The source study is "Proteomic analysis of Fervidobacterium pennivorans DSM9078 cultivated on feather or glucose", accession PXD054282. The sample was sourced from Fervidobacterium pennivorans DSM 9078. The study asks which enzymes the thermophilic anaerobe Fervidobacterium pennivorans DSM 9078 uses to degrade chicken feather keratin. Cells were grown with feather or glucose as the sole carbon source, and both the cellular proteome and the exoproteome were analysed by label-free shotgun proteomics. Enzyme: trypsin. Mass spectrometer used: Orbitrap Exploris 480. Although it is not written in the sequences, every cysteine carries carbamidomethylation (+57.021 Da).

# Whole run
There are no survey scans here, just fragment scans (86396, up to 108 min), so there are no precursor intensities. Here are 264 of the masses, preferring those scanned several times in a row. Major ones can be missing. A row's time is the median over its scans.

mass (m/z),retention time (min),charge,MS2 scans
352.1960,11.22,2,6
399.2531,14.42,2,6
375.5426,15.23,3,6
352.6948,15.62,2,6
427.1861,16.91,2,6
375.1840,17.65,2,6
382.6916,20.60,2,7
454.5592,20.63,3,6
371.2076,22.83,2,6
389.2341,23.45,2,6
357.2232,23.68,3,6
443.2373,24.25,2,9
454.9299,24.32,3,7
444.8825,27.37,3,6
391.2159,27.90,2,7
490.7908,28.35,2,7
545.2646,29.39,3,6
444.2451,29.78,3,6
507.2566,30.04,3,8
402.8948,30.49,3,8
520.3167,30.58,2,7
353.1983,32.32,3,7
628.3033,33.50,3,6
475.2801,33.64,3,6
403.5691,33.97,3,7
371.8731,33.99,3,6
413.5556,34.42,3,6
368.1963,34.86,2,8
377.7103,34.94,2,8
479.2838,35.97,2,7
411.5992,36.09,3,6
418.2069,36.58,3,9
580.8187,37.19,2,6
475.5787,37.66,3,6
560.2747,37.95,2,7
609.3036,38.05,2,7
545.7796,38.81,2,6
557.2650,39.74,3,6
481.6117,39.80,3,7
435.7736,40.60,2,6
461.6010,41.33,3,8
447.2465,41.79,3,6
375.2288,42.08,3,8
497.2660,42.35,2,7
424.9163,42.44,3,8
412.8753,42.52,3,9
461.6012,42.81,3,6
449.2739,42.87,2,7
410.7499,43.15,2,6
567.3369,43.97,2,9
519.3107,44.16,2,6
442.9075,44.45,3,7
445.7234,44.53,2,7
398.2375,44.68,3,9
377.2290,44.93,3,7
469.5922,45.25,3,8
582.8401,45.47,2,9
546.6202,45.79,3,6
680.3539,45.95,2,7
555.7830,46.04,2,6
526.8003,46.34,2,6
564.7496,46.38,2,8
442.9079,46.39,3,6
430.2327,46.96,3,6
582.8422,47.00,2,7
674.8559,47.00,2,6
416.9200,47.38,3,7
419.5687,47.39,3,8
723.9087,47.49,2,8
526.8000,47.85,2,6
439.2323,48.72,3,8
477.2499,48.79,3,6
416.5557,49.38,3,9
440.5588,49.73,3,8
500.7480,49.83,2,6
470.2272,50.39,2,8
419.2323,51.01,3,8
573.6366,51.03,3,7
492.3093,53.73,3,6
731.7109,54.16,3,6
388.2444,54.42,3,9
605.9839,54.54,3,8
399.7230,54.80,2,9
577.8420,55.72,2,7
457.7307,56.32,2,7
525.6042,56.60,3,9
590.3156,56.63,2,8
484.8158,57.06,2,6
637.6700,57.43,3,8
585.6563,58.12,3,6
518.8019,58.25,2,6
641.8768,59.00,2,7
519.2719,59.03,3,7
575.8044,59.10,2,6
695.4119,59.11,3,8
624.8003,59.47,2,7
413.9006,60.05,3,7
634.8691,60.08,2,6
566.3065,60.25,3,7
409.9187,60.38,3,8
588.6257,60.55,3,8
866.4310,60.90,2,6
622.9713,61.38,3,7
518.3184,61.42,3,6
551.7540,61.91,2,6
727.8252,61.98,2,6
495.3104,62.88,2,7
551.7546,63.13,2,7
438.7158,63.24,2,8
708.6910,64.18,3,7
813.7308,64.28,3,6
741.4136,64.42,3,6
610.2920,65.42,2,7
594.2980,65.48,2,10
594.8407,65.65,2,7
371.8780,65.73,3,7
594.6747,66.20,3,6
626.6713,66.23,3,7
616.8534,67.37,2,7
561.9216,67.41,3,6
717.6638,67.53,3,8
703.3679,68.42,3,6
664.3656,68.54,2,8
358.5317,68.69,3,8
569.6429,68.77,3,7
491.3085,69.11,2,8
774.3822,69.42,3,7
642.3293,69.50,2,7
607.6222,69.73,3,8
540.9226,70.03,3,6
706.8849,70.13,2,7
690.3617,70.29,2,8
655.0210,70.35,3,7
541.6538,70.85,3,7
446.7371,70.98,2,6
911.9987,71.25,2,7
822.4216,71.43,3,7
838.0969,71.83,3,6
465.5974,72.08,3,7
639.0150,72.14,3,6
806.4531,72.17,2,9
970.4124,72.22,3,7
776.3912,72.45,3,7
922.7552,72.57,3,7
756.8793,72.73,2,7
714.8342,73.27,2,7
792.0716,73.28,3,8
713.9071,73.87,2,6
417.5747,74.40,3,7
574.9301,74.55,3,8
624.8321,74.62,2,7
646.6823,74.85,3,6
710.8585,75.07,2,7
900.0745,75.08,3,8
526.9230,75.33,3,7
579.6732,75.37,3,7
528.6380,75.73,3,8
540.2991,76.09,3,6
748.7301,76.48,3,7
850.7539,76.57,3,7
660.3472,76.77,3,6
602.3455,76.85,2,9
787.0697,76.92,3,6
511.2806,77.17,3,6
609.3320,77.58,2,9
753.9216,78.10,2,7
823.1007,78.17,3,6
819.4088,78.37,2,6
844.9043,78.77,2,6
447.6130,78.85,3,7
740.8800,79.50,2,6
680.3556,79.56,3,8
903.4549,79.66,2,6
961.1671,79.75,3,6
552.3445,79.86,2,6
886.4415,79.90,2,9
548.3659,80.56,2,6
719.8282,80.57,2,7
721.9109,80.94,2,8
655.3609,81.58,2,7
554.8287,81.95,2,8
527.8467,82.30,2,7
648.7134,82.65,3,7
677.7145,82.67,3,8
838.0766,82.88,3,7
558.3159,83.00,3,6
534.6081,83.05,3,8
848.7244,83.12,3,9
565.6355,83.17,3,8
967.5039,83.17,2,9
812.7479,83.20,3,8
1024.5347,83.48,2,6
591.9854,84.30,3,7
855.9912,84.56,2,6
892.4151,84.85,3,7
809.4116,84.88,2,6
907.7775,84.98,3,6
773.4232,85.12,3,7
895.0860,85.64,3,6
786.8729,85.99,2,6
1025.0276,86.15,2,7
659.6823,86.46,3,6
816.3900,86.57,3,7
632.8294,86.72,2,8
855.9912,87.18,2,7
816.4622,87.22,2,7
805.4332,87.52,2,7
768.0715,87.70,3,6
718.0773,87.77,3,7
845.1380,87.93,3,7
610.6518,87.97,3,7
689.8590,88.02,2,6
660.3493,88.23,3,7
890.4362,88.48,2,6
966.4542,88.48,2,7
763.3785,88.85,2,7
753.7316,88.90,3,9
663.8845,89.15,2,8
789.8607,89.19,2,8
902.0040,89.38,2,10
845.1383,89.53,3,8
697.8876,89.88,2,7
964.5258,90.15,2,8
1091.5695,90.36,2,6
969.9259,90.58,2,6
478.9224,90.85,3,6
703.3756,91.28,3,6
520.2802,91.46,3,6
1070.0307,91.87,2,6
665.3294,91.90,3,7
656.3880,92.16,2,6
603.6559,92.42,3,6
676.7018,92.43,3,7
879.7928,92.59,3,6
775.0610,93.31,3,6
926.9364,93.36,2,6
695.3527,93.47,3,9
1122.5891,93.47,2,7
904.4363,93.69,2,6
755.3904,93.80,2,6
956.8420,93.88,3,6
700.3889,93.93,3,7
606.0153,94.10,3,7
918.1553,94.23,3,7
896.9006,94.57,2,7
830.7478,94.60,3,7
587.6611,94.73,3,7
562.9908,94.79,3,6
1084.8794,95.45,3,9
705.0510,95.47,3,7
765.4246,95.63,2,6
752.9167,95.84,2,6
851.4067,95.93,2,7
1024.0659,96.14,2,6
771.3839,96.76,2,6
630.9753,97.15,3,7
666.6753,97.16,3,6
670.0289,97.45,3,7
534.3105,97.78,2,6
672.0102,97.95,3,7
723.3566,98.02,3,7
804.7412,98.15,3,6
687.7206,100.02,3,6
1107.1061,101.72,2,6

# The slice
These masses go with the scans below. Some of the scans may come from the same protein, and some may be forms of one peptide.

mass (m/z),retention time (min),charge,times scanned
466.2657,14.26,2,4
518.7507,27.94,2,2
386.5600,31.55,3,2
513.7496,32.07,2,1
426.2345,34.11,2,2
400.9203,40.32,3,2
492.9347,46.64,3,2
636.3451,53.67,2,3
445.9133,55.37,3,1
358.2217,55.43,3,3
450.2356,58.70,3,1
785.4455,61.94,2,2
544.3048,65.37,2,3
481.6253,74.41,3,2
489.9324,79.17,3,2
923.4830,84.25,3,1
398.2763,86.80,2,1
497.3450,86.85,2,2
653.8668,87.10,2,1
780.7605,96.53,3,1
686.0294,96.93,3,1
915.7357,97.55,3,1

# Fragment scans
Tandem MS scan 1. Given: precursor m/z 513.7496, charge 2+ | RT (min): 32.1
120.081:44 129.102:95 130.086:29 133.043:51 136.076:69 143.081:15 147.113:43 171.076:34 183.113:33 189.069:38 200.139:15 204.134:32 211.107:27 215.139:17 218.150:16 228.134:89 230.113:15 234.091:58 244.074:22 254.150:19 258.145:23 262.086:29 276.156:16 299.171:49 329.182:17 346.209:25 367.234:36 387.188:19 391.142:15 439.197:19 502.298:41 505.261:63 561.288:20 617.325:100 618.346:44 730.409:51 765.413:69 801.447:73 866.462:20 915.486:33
Putative IDs:
* CTFLTQEK (firm)
Explained peaks:
147.113 y1
276.156 y2
505.261 y4
618.346 y5
765.413 y6
866.462 y7
262.086 b2
129.102 y1-H2O
130.086 y1-NH3
258.145 y2-H2O
387.188 y3-NH3
244.074 b2-H2O
391.142 b3-H2O
133.043 a1
234.091 a2
120.081 immonium F

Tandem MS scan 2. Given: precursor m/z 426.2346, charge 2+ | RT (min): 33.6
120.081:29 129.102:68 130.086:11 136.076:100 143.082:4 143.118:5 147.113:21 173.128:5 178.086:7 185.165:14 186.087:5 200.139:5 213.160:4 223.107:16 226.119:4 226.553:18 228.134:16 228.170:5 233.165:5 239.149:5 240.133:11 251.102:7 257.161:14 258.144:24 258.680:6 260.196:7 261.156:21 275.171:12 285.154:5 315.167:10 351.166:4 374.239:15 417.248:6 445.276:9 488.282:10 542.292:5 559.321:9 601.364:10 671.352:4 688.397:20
Putative IDs:
* YSININK (firm)
Explained peaks:
147.113 y1
261.156 y2
374.239 y3
488.282 y4
601.364 y5
688.397 y6
251.102 b2
129.102 y1-H2O
130.086 y1-NH3
223.107 a2
200.139 IN-CO internal
228.134 IN internal
315.167 SIN internal
136.076 immonium Y

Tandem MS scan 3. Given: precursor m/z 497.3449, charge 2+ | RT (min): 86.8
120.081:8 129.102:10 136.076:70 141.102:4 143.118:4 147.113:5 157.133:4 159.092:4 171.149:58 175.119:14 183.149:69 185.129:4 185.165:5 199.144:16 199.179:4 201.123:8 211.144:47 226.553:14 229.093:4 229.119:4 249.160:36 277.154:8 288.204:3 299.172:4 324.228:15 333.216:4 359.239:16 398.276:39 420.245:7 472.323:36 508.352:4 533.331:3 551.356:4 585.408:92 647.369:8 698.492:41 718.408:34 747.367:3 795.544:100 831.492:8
Putative IDs:
* VVPLLLAIR (firm)
Explained peaks:
175.119 y1
288.204 y2
359.239 y3
472.323 y4
585.408 y5
698.492 y6
795.544 y7
398.276 y7 2+
199.144 b2
171.149 a2
157.133 LA-CO internal
183.149 PL-CO internal
185.129 LA internal
211.144 PL internal
324.228 PLL internal
508.352 PLLLA internal

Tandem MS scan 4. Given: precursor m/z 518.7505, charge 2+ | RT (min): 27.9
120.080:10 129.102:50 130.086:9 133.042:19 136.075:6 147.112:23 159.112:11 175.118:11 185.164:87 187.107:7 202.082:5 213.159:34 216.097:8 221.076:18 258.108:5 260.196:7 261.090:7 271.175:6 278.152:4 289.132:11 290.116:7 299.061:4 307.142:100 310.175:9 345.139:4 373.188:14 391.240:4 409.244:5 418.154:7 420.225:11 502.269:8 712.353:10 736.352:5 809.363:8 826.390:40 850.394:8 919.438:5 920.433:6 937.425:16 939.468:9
Putative IDs:
* VSNTEDLMK (good)
Explained peaks:
147.112 y1
278.152 y2
391.240 y3
736.352 y6
850.394 y7
937.425 y8
187.107 b2
129.102 y1-H2O
130.086 y1-NH3
159.112 a2

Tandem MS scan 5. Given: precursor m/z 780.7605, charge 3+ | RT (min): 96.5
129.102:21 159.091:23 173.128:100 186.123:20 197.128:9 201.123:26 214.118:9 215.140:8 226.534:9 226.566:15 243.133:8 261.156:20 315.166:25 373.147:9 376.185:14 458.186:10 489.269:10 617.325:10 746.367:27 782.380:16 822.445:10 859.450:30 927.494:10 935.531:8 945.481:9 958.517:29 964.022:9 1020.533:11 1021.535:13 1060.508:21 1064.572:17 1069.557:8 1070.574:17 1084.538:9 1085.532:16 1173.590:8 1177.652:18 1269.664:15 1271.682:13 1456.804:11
Putative IDs:
* SINVDEIIGKEAIVIEQIDNK (firm)
Explained peaks:
261.156 y2
376.185 y3
489.269 y4
617.325 y5
746.367 y6
859.450 y7
958.517 y8
1271.682 y11
1456.804 y13
964.022 y17 2+
1070.574 y19 2+
201.123 b2
315.166 b3
1269.664 b12
129.102 y1-H2O
173.128 a2
186.123 GK internal
214.118 NV internal
243.133 EI internal
458.186 NVDE internal
Another precursor seems to contribute: LTGIIEIQFGTTIR/2 at m/z 781.45, with b2 215.140, y7 822.445, y8 935.531, y9 1064.572, y10 1177.652

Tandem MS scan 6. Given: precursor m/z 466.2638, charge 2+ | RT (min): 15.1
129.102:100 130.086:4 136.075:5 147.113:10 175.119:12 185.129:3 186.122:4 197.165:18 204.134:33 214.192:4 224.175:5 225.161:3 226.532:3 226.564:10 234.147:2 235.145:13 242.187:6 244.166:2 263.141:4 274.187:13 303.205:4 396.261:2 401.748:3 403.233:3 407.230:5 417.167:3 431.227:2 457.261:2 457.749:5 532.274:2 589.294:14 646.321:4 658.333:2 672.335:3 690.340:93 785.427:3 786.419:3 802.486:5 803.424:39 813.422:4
Putative IDs:
* KITGEEVR (firm)
Explained peaks:
175.119 y1
274.187 y2
403.233 y3
532.274 y4
589.294 y5
690.340 y6
803.424 y7
242.187 b2
658.333 b6
672.335 y6-H2O
224.175 b2-H2O
225.161 b2-NH3
214.192 a2
457.261 prec-H2O 2+
457.749 prec-NH3 2+

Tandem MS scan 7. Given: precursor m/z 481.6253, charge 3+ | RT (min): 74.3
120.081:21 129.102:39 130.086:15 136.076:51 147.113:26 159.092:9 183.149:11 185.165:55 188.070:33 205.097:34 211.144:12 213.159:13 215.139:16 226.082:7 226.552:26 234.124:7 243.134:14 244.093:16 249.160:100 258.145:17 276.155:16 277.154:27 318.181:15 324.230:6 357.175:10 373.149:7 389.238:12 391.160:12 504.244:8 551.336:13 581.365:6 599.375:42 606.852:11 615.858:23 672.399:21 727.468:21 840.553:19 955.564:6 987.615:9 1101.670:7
Putative IDs:
* VLENFLKPIIEK (firm)
Explained peaks:
147.113 y1
276.155 y2
389.238 y3
599.375 y5
727.468 y6
840.553 y7
987.615 y8
1101.670 y9
551.336 y9 2+
615.858 y10 2+
672.399 y11 2+
213.159 b2
129.102 y1-H2O
130.086 y1-NH3
258.145 y2-H2O
581.365 y5-H2O
606.852 y10-H2O 2+
185.165 a2
183.149 PI-CO internal
211.144 PI internal
215.139 LE-CO internal
226.082 EN-H2O internal
243.134 LE internal
244.093 EN internal
324.230 PII internal
357.175 LEN internal
373.149 ENF-H2O internal
391.160 ENF internal
504.244 LENF internal
120.081 immonium F

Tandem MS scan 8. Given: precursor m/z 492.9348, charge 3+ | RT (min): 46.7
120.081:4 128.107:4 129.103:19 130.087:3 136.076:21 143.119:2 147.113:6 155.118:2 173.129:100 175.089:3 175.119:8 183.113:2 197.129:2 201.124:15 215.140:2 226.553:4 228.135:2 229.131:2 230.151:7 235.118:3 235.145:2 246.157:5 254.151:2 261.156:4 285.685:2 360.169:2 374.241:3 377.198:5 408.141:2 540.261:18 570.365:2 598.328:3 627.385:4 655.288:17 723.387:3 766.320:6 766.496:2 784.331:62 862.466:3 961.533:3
Putative IDs:
* MDSTYLHILQKK (tentative)
Explained peaks:
147.113 y1
766.496 y6
129.103 y1-H2O
130.087 y1-NH3
136.076 immonium Y

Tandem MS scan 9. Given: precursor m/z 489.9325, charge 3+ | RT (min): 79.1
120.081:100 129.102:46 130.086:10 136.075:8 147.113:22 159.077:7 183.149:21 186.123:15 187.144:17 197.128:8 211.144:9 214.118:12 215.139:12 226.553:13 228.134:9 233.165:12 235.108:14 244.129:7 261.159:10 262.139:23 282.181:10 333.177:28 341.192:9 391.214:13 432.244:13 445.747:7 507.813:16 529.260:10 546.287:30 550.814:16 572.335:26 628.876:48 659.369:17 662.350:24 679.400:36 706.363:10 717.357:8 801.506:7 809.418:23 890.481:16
Putative IDs:
* TGLKDFFLNVADK (firm)
Explained peaks:
147.113 y1
262.139 y2
333.177 y3
432.244 y4
546.287 y5
659.369 y6
159.077 b2
662.350 b6
809.418 b7
129.102 y1-H2O
130.086 y1-NH3
244.129 y2-H2O
529.260 y5-NH3
186.123 NV-CO internal
214.118 NV internal
228.134 LN internal
233.165 FL-CO internal
261.159 FL internal
120.081 immonium F

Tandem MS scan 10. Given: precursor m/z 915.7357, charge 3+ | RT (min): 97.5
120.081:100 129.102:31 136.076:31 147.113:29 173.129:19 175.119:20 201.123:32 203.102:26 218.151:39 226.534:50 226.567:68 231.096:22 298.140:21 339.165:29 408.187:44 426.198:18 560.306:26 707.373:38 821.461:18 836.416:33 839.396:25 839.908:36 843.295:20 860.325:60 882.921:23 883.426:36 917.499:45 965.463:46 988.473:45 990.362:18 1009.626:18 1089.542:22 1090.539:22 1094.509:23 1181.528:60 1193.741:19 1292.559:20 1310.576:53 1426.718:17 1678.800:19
Putative IDs:
* TEDEDGNVFLDSIESEEEFNEVAK (good)
Explained peaks:
147.113 y1
218.151 y2
560.306 y5
707.373 y6
836.416 y7
965.463 y8
1094.509 y9
1181.528 y10
1310.576 y11
231.096 b2
860.325 b8
129.102 y1-H2O
201.123 y2-NH3
1292.559 y11-H2O
843.295 b8-NH3
990.362 b9-NH3
203.102 a2
120.081 immonium F

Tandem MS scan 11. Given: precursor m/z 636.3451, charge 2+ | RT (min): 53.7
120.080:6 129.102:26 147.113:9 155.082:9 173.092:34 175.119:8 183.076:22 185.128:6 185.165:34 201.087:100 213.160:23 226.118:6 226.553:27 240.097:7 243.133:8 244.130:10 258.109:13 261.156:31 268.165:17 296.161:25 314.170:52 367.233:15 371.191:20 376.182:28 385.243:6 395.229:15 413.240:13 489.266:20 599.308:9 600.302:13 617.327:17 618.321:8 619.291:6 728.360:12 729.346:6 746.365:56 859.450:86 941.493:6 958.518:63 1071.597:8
Against scan 5, this peptide measures about 1068.58 Da lighter. Recurring here: that scan's y2, y3, y4, y5, y6, y7 and y8. Shifted by that mass: that scan's b12 to 201.087 (b2 here).
Putative IDs:
* EAIVIEQIDNK (firm)
Explained peaks:
147.113 y1
261.156 y2
376.182 y3
489.266 y4
617.327 y5
746.365 y6
859.450 y7
958.518 y8
1071.597 y9
201.087 b2
314.170 b3
413.240 b4
129.102 y1-H2O
244.130 y2-NH3
599.308 y5-H2O
600.302 y5-NH3
728.360 y6-H2O
729.346 y6-NH3
941.493 y8-NH3
183.076 b2-H2O
296.161 b3-H2O
395.229 b4-H2O
173.092 a2
385.243 a4
185.128 AI internal
185.165 IV-CO internal
213.160 IV internal
240.097 EQ-H2O internal
243.133 IE internal
258.109 EQ internal
371.191 IEQ internal

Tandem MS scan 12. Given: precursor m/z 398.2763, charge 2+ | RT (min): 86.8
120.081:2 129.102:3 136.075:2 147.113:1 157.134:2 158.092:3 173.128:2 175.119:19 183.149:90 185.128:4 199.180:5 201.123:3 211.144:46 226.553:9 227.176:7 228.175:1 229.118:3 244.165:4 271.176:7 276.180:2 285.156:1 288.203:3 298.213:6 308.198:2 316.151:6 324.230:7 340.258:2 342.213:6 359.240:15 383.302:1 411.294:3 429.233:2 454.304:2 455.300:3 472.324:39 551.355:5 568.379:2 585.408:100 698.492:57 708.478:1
Against scan 3, the neutral mass is about 198.14 Da lighter. Shared peaks include scan 3's y1, y2, y3, y4, y5 and y6.
Putative IDs:
* PLLLAIR (firm)
Explained peaks:
175.119 y1
288.203 y2
359.240 y3
472.324 y4
585.408 y5
698.492 y6
211.144 b2
324.230 b3
158.092 y1-NH3
271.176 y2-NH3
342.213 y3-NH3
455.300 y4-NH3
568.379 y5-NH3
183.149 a2
157.134 LA-CO internal
185.128 LA internal
199.180 LL-CO internal
227.176 LL internal
298.213 LLA internal
340.258 LLL internal
411.294 LLLA internal

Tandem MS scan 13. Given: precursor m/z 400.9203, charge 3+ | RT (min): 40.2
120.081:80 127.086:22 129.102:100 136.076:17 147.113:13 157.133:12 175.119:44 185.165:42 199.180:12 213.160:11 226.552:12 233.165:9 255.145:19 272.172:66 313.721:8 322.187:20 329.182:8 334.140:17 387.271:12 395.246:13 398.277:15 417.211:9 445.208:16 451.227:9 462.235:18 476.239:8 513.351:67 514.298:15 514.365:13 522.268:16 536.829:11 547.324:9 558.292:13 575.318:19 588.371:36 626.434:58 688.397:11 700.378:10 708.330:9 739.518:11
Putative IDs:
* KADFILLKPR (firm)
Explained peaks:
175.119 y1
272.172 y2
513.351 y4
626.434 y5
313.721 y5 2+
739.518 y6
536.829 y9 2+
462.235 b4
575.318 b5
688.397 b6
255.145 y2-NH3
445.208 b4-NH3
558.292 b5-NH3
547.324 a5
395.246 prec-NH3 3+
334.140 ADF internal
120.081 immonium F
Another precursor seems to contribute: KLGVPGEAEFR/3 at m/z 401.56, with y2 322.187, b4 398.277, y3 451.227, y4 522.268, y6 708.330

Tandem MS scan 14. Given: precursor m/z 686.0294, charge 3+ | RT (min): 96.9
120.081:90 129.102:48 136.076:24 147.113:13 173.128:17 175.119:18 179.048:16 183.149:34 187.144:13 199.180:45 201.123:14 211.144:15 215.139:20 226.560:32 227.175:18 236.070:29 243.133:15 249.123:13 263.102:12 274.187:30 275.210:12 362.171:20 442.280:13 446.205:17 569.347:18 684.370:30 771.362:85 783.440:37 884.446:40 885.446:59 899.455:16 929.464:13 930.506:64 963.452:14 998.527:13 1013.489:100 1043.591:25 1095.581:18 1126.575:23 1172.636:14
Putative IDs:
* NLREEEIEIFVDFFKK (firm)
Explained peaks:
147.113 y1
275.210 y2
569.347 y4
684.370 y5
783.440 y6
930.506 y7
1043.591 y8
1172.636 y9
771.362 b6
884.446 b7
1013.489 b8
1126.575 b9
129.102 y1-H2O
215.139 EI-CO internal
243.133 EI internal
263.102 DF internal
362.171 FVD internal
120.081 immonium F

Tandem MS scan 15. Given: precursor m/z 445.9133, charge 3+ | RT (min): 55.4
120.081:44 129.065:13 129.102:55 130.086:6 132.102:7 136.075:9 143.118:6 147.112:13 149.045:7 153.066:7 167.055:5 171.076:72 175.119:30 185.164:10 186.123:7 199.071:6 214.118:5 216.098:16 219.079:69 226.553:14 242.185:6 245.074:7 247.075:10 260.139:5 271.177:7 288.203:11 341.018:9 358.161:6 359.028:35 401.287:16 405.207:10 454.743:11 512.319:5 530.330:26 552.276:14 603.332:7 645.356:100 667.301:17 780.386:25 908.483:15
Putative IDs:
* TNVIKLDFTER (firm)
Explained peaks:
175.119 y1
405.207 y3
552.276 y4
667.301 y5
780.386 y6
908.483 y7
454.743 y7 2+
216.098 b2
199.071 b2-NH3
120.081 immonium F

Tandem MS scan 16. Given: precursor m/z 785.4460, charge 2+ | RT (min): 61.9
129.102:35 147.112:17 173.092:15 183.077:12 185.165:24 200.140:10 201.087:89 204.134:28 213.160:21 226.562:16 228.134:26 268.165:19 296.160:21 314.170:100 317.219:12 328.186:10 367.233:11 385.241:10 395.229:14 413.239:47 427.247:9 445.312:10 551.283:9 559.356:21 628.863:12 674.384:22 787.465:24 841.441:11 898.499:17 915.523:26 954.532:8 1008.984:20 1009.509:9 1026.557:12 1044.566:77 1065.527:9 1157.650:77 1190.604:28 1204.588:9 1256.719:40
Relative to scan 11, this peptide measures about 298.20 Da heavier. Shared peaks include scan 11's b2, b3, b4 and y1. Shifted by that mass: scan 11's y2 to 559.356 (y5 here), y3 to 674.384 (y6 here), y4 to 787.465 (y7 here), y5 to 915.523 (y8 here), y6 to 1044.566 (y9 here).
Putative IDs:
* EAIVIEQIDNKLGK (firm)
Explained peaks:
147.112 y1
204.134 y2
317.219 y3
445.312 y4
559.356 y5
674.384 y6
787.465 y7
915.523 y8
1044.566 y9
1157.650 y10
1256.719 y11
628.863 y11 2+
201.087 b2
314.170 b3
413.239 b4
129.102 y1-H2O
898.499 y8-NH3
1026.557 y9-H2O
183.077 b2-H2O
296.160 b3-H2O
395.229 b4-H2O
173.092 a2
385.241 a4
185.165 IV-CO internal
213.160 IV internal

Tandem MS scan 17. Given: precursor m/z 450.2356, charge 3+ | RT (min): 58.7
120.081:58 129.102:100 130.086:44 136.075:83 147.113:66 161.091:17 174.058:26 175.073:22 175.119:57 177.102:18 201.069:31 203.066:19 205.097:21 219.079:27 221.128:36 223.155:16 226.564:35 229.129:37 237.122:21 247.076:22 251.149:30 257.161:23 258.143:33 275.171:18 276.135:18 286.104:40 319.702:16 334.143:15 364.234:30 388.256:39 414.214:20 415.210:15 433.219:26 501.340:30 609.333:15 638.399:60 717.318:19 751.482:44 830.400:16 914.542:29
Putative IDs:
* MDSTYLHILQK (firm)
Explained peaks:
147.113 y1
275.171 y2
388.256 y3
501.340 y4
638.399 y5
319.702 y5 2+
751.482 y6
914.542 y7
609.333 y10 2+
247.076 b2
129.102 y1-H2O
130.086 y1-NH3
257.161 y2-H2O
258.143 y2-NH3
219.079 a2
175.073 DS-CO internal
203.066 DS internal
223.155 LH-CO internal
251.149 LH internal
364.234 LHI internal
414.214 YLH internal
136.075 immonium Y

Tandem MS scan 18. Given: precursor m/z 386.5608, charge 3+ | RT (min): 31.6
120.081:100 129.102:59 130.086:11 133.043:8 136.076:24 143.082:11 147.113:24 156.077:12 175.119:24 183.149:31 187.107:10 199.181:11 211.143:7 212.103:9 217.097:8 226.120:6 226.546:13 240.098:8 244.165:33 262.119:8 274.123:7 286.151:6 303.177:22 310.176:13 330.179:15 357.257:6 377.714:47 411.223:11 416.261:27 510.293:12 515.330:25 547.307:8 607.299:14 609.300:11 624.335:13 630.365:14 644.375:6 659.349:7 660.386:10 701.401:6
Putative IDs: unknown

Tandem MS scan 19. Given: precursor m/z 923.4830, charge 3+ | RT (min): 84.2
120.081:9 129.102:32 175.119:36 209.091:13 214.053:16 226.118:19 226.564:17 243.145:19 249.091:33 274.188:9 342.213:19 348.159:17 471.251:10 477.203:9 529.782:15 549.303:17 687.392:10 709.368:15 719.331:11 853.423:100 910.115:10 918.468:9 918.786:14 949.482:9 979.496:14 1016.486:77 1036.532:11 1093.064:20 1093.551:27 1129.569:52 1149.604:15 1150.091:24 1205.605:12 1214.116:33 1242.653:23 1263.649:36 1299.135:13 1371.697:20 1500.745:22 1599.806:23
Putative IDs:
* NKVEINILNSLLHSEDFDNELRR (good)
Explained peaks:
175.119 y1
687.392 y5
949.482 y7
979.496 y16 2+
1093.064 y18 2+
1149.604 y19 2+
1214.116 y20 2+
1263.649 y21 2+
243.145 b2
342.213 b3
471.251 b4
1205.605 y20-NH3 2+
226.118 b2-NH3
120.081 immonium F
Another precursor seems to contribute: TM(+15.99)VEELLYPSMYTVR/2 at m/z 924.45, with b2 249.091, y2 274.188, b3 348.159, b4 477.203, b6 719.331, y7 853.423, y8 1016.486, y9 1129.569, y10 1242.653, y11 1371.697, y12 1500.745, y13 1599.806

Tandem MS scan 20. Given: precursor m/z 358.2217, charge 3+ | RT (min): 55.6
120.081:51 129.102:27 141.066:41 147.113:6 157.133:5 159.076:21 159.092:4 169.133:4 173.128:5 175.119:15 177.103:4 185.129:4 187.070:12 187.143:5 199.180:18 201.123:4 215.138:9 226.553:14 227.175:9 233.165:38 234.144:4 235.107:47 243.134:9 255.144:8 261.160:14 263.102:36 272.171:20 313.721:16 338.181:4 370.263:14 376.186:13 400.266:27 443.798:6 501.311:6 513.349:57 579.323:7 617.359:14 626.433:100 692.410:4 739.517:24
Relative to scan 13, this peptide measures about 128.10 Da lighter. The peaks in common include that scan's y1, y2, y4, y5, y5 2+ and y6.
Putative IDs:
* ADFILLKPR (firm)
Explained peaks:
175.119 y1
272.171 y2
400.266 y3
513.349 y4
626.433 y5
313.721 y5 2+
739.517 y6
370.263 y6 2+
443.798 y7 2+
501.311 y8 2+
187.070 b2
255.144 y2-NH3
159.076 a2
199.180 IL-CO internal
227.175 IL internal
233.165 FI-CO internal
235.107 DF-CO internal
261.160 FI internal
263.102 DF internal
376.186 DFI internal
120.081 immonium F

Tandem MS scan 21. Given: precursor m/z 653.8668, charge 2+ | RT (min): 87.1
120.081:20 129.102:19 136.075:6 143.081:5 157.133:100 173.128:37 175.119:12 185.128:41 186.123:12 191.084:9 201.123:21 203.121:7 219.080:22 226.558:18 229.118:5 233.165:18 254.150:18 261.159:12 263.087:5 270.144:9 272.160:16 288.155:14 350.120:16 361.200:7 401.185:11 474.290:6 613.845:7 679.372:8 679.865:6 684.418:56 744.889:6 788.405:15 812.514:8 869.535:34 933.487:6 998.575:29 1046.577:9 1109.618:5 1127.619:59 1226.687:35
Putative IDs:
* IFLDTLLETNK (good)
Explained peaks:
933.487 y8
261.159 b2
1046.577 b9
129.102 y1-H2O
233.165 a2
120.081 immonium F
Another precursor seems to contribute: ALSISMMVEEGKPIIWR/3 at m/z 654.02, with y1 175.119, b2 185.128, b3 272.160, y2 361.200, y5 684.418, y6 812.514, y7 869.535, y8 998.575, y9 1127.619, y10 1226.687

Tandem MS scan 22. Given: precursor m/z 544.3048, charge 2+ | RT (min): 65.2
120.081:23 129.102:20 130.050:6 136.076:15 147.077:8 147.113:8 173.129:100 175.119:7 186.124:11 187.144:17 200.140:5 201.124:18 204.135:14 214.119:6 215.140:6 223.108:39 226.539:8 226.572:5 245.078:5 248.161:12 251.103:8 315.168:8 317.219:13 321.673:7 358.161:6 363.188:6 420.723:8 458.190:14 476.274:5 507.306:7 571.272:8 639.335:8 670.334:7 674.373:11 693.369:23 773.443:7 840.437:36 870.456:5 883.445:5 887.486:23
Relative to scan 5, the neutral mass is about 1252.66 Da lighter. Recurring here: scan 5's b2 and b3. Shifted by that mass: that scan's y13 to 204.135 (y2 here).
Putative IDs:
* SINVDEIIGK (firm)
Explained peaks:
147.113 y1
204.135 y2
317.219 y3
674.373 y6
773.443 y7
887.486 y8
201.124 b2
315.168 b3
129.102 y1-H2O
186.124 y2-H2O
870.456 y8-NH3
173.129 a2
358.161 DEI internal
458.190 NVDE internal

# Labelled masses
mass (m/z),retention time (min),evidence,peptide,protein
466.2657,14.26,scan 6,KITGEEVR,Membrane protein implicated in regulation of membrane protease activity (H9UC11)
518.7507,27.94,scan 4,VSNTEDLMK,Type-2 restriction enzyme (H9UE23)
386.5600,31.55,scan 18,unassigned,-
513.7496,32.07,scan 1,CTFLTQEK,Type-2 restriction enzyme (H9UE23)
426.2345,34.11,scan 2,YSININK,Type-2 restriction enzyme (H9UE23)
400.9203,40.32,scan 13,KADFILLKPR,Type-2 restriction enzyme (H9UE23)
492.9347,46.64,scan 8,MDSTYLHILQKK (uncertain),"Type-2 restriction enzyme (H9UE23), if the peptide is right"
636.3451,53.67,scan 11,EAIVIEQIDNK,Membrane protein implicated in regulation of membrane protease activity (H9UC11)
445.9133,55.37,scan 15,TNVIKLDFTER,Type-2 restriction enzyme (H9UE23)
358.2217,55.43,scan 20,ADFILLKPR,Type-2 restriction enzyme (H9UE23)
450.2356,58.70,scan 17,MDSTYLHILQK,Type-2 restriction enzyme (H9UE23)
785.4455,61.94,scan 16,EAIVIEQIDNKLGK,Membrane protein implicated in regulation of membrane protease activity (H9UC11)
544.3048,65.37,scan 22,SINVDEIIGK,Membrane protein implicated in regulation of membrane protease activity (H9UC11)
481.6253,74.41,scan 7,VLENFLKPIIEK,Type-2 restriction enzyme (H9UE23)
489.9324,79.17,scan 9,TGLKDFFLNVADK,Type-2 restriction enzyme (H9UE23)
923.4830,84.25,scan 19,NKVEINILNSLLHSEDFDNELRR,Type-2 restriction enzyme (H9UE23)
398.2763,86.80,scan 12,PLLLAIR,Type-2 restriction enzyme (H9UE23)
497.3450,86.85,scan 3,VVPLLLAIR,Type-2 restriction enzyme (H9UE23)
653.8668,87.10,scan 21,IFLDTLLETNK,Type-2 restriction enzyme (H9UE23)
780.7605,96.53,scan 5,SINVDEIIGKEAIVIEQIDNK,Membrane protein implicated in regulation of membrane protease activity (H9UC11)
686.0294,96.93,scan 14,NLREEEIEIFVDFFKK,Type-2 restriction enzyme (H9UE23)
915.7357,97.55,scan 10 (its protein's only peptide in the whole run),TEDEDGNVFLDSIESEEEFNEVAK,DUF1292 domain-containing protein (H9UDI1) (rests on one peptide)

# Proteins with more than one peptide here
- Scans 1, 2, 3, 4, 7, 9, 12, 13, 14, 15, 17, 19, 20 and 21: 14 peptides of Type-2 restriction enzyme (Ferpe_1710, H9UE23). These scans cover residues 1-11, 16-35, 53-75, 86-94, 109-148, 173-184, 191-198, 205-211 and 216-225 of its 312 residues. Scan 8 may belong here too.
- Scans 5, 6, 11, 16 and 22: 5 peptides of Membrane protein implicated in regulation of membrane protease activity (Ferpe_0944, H9UC11). These scans cover residues 71-102 of its 161 residues.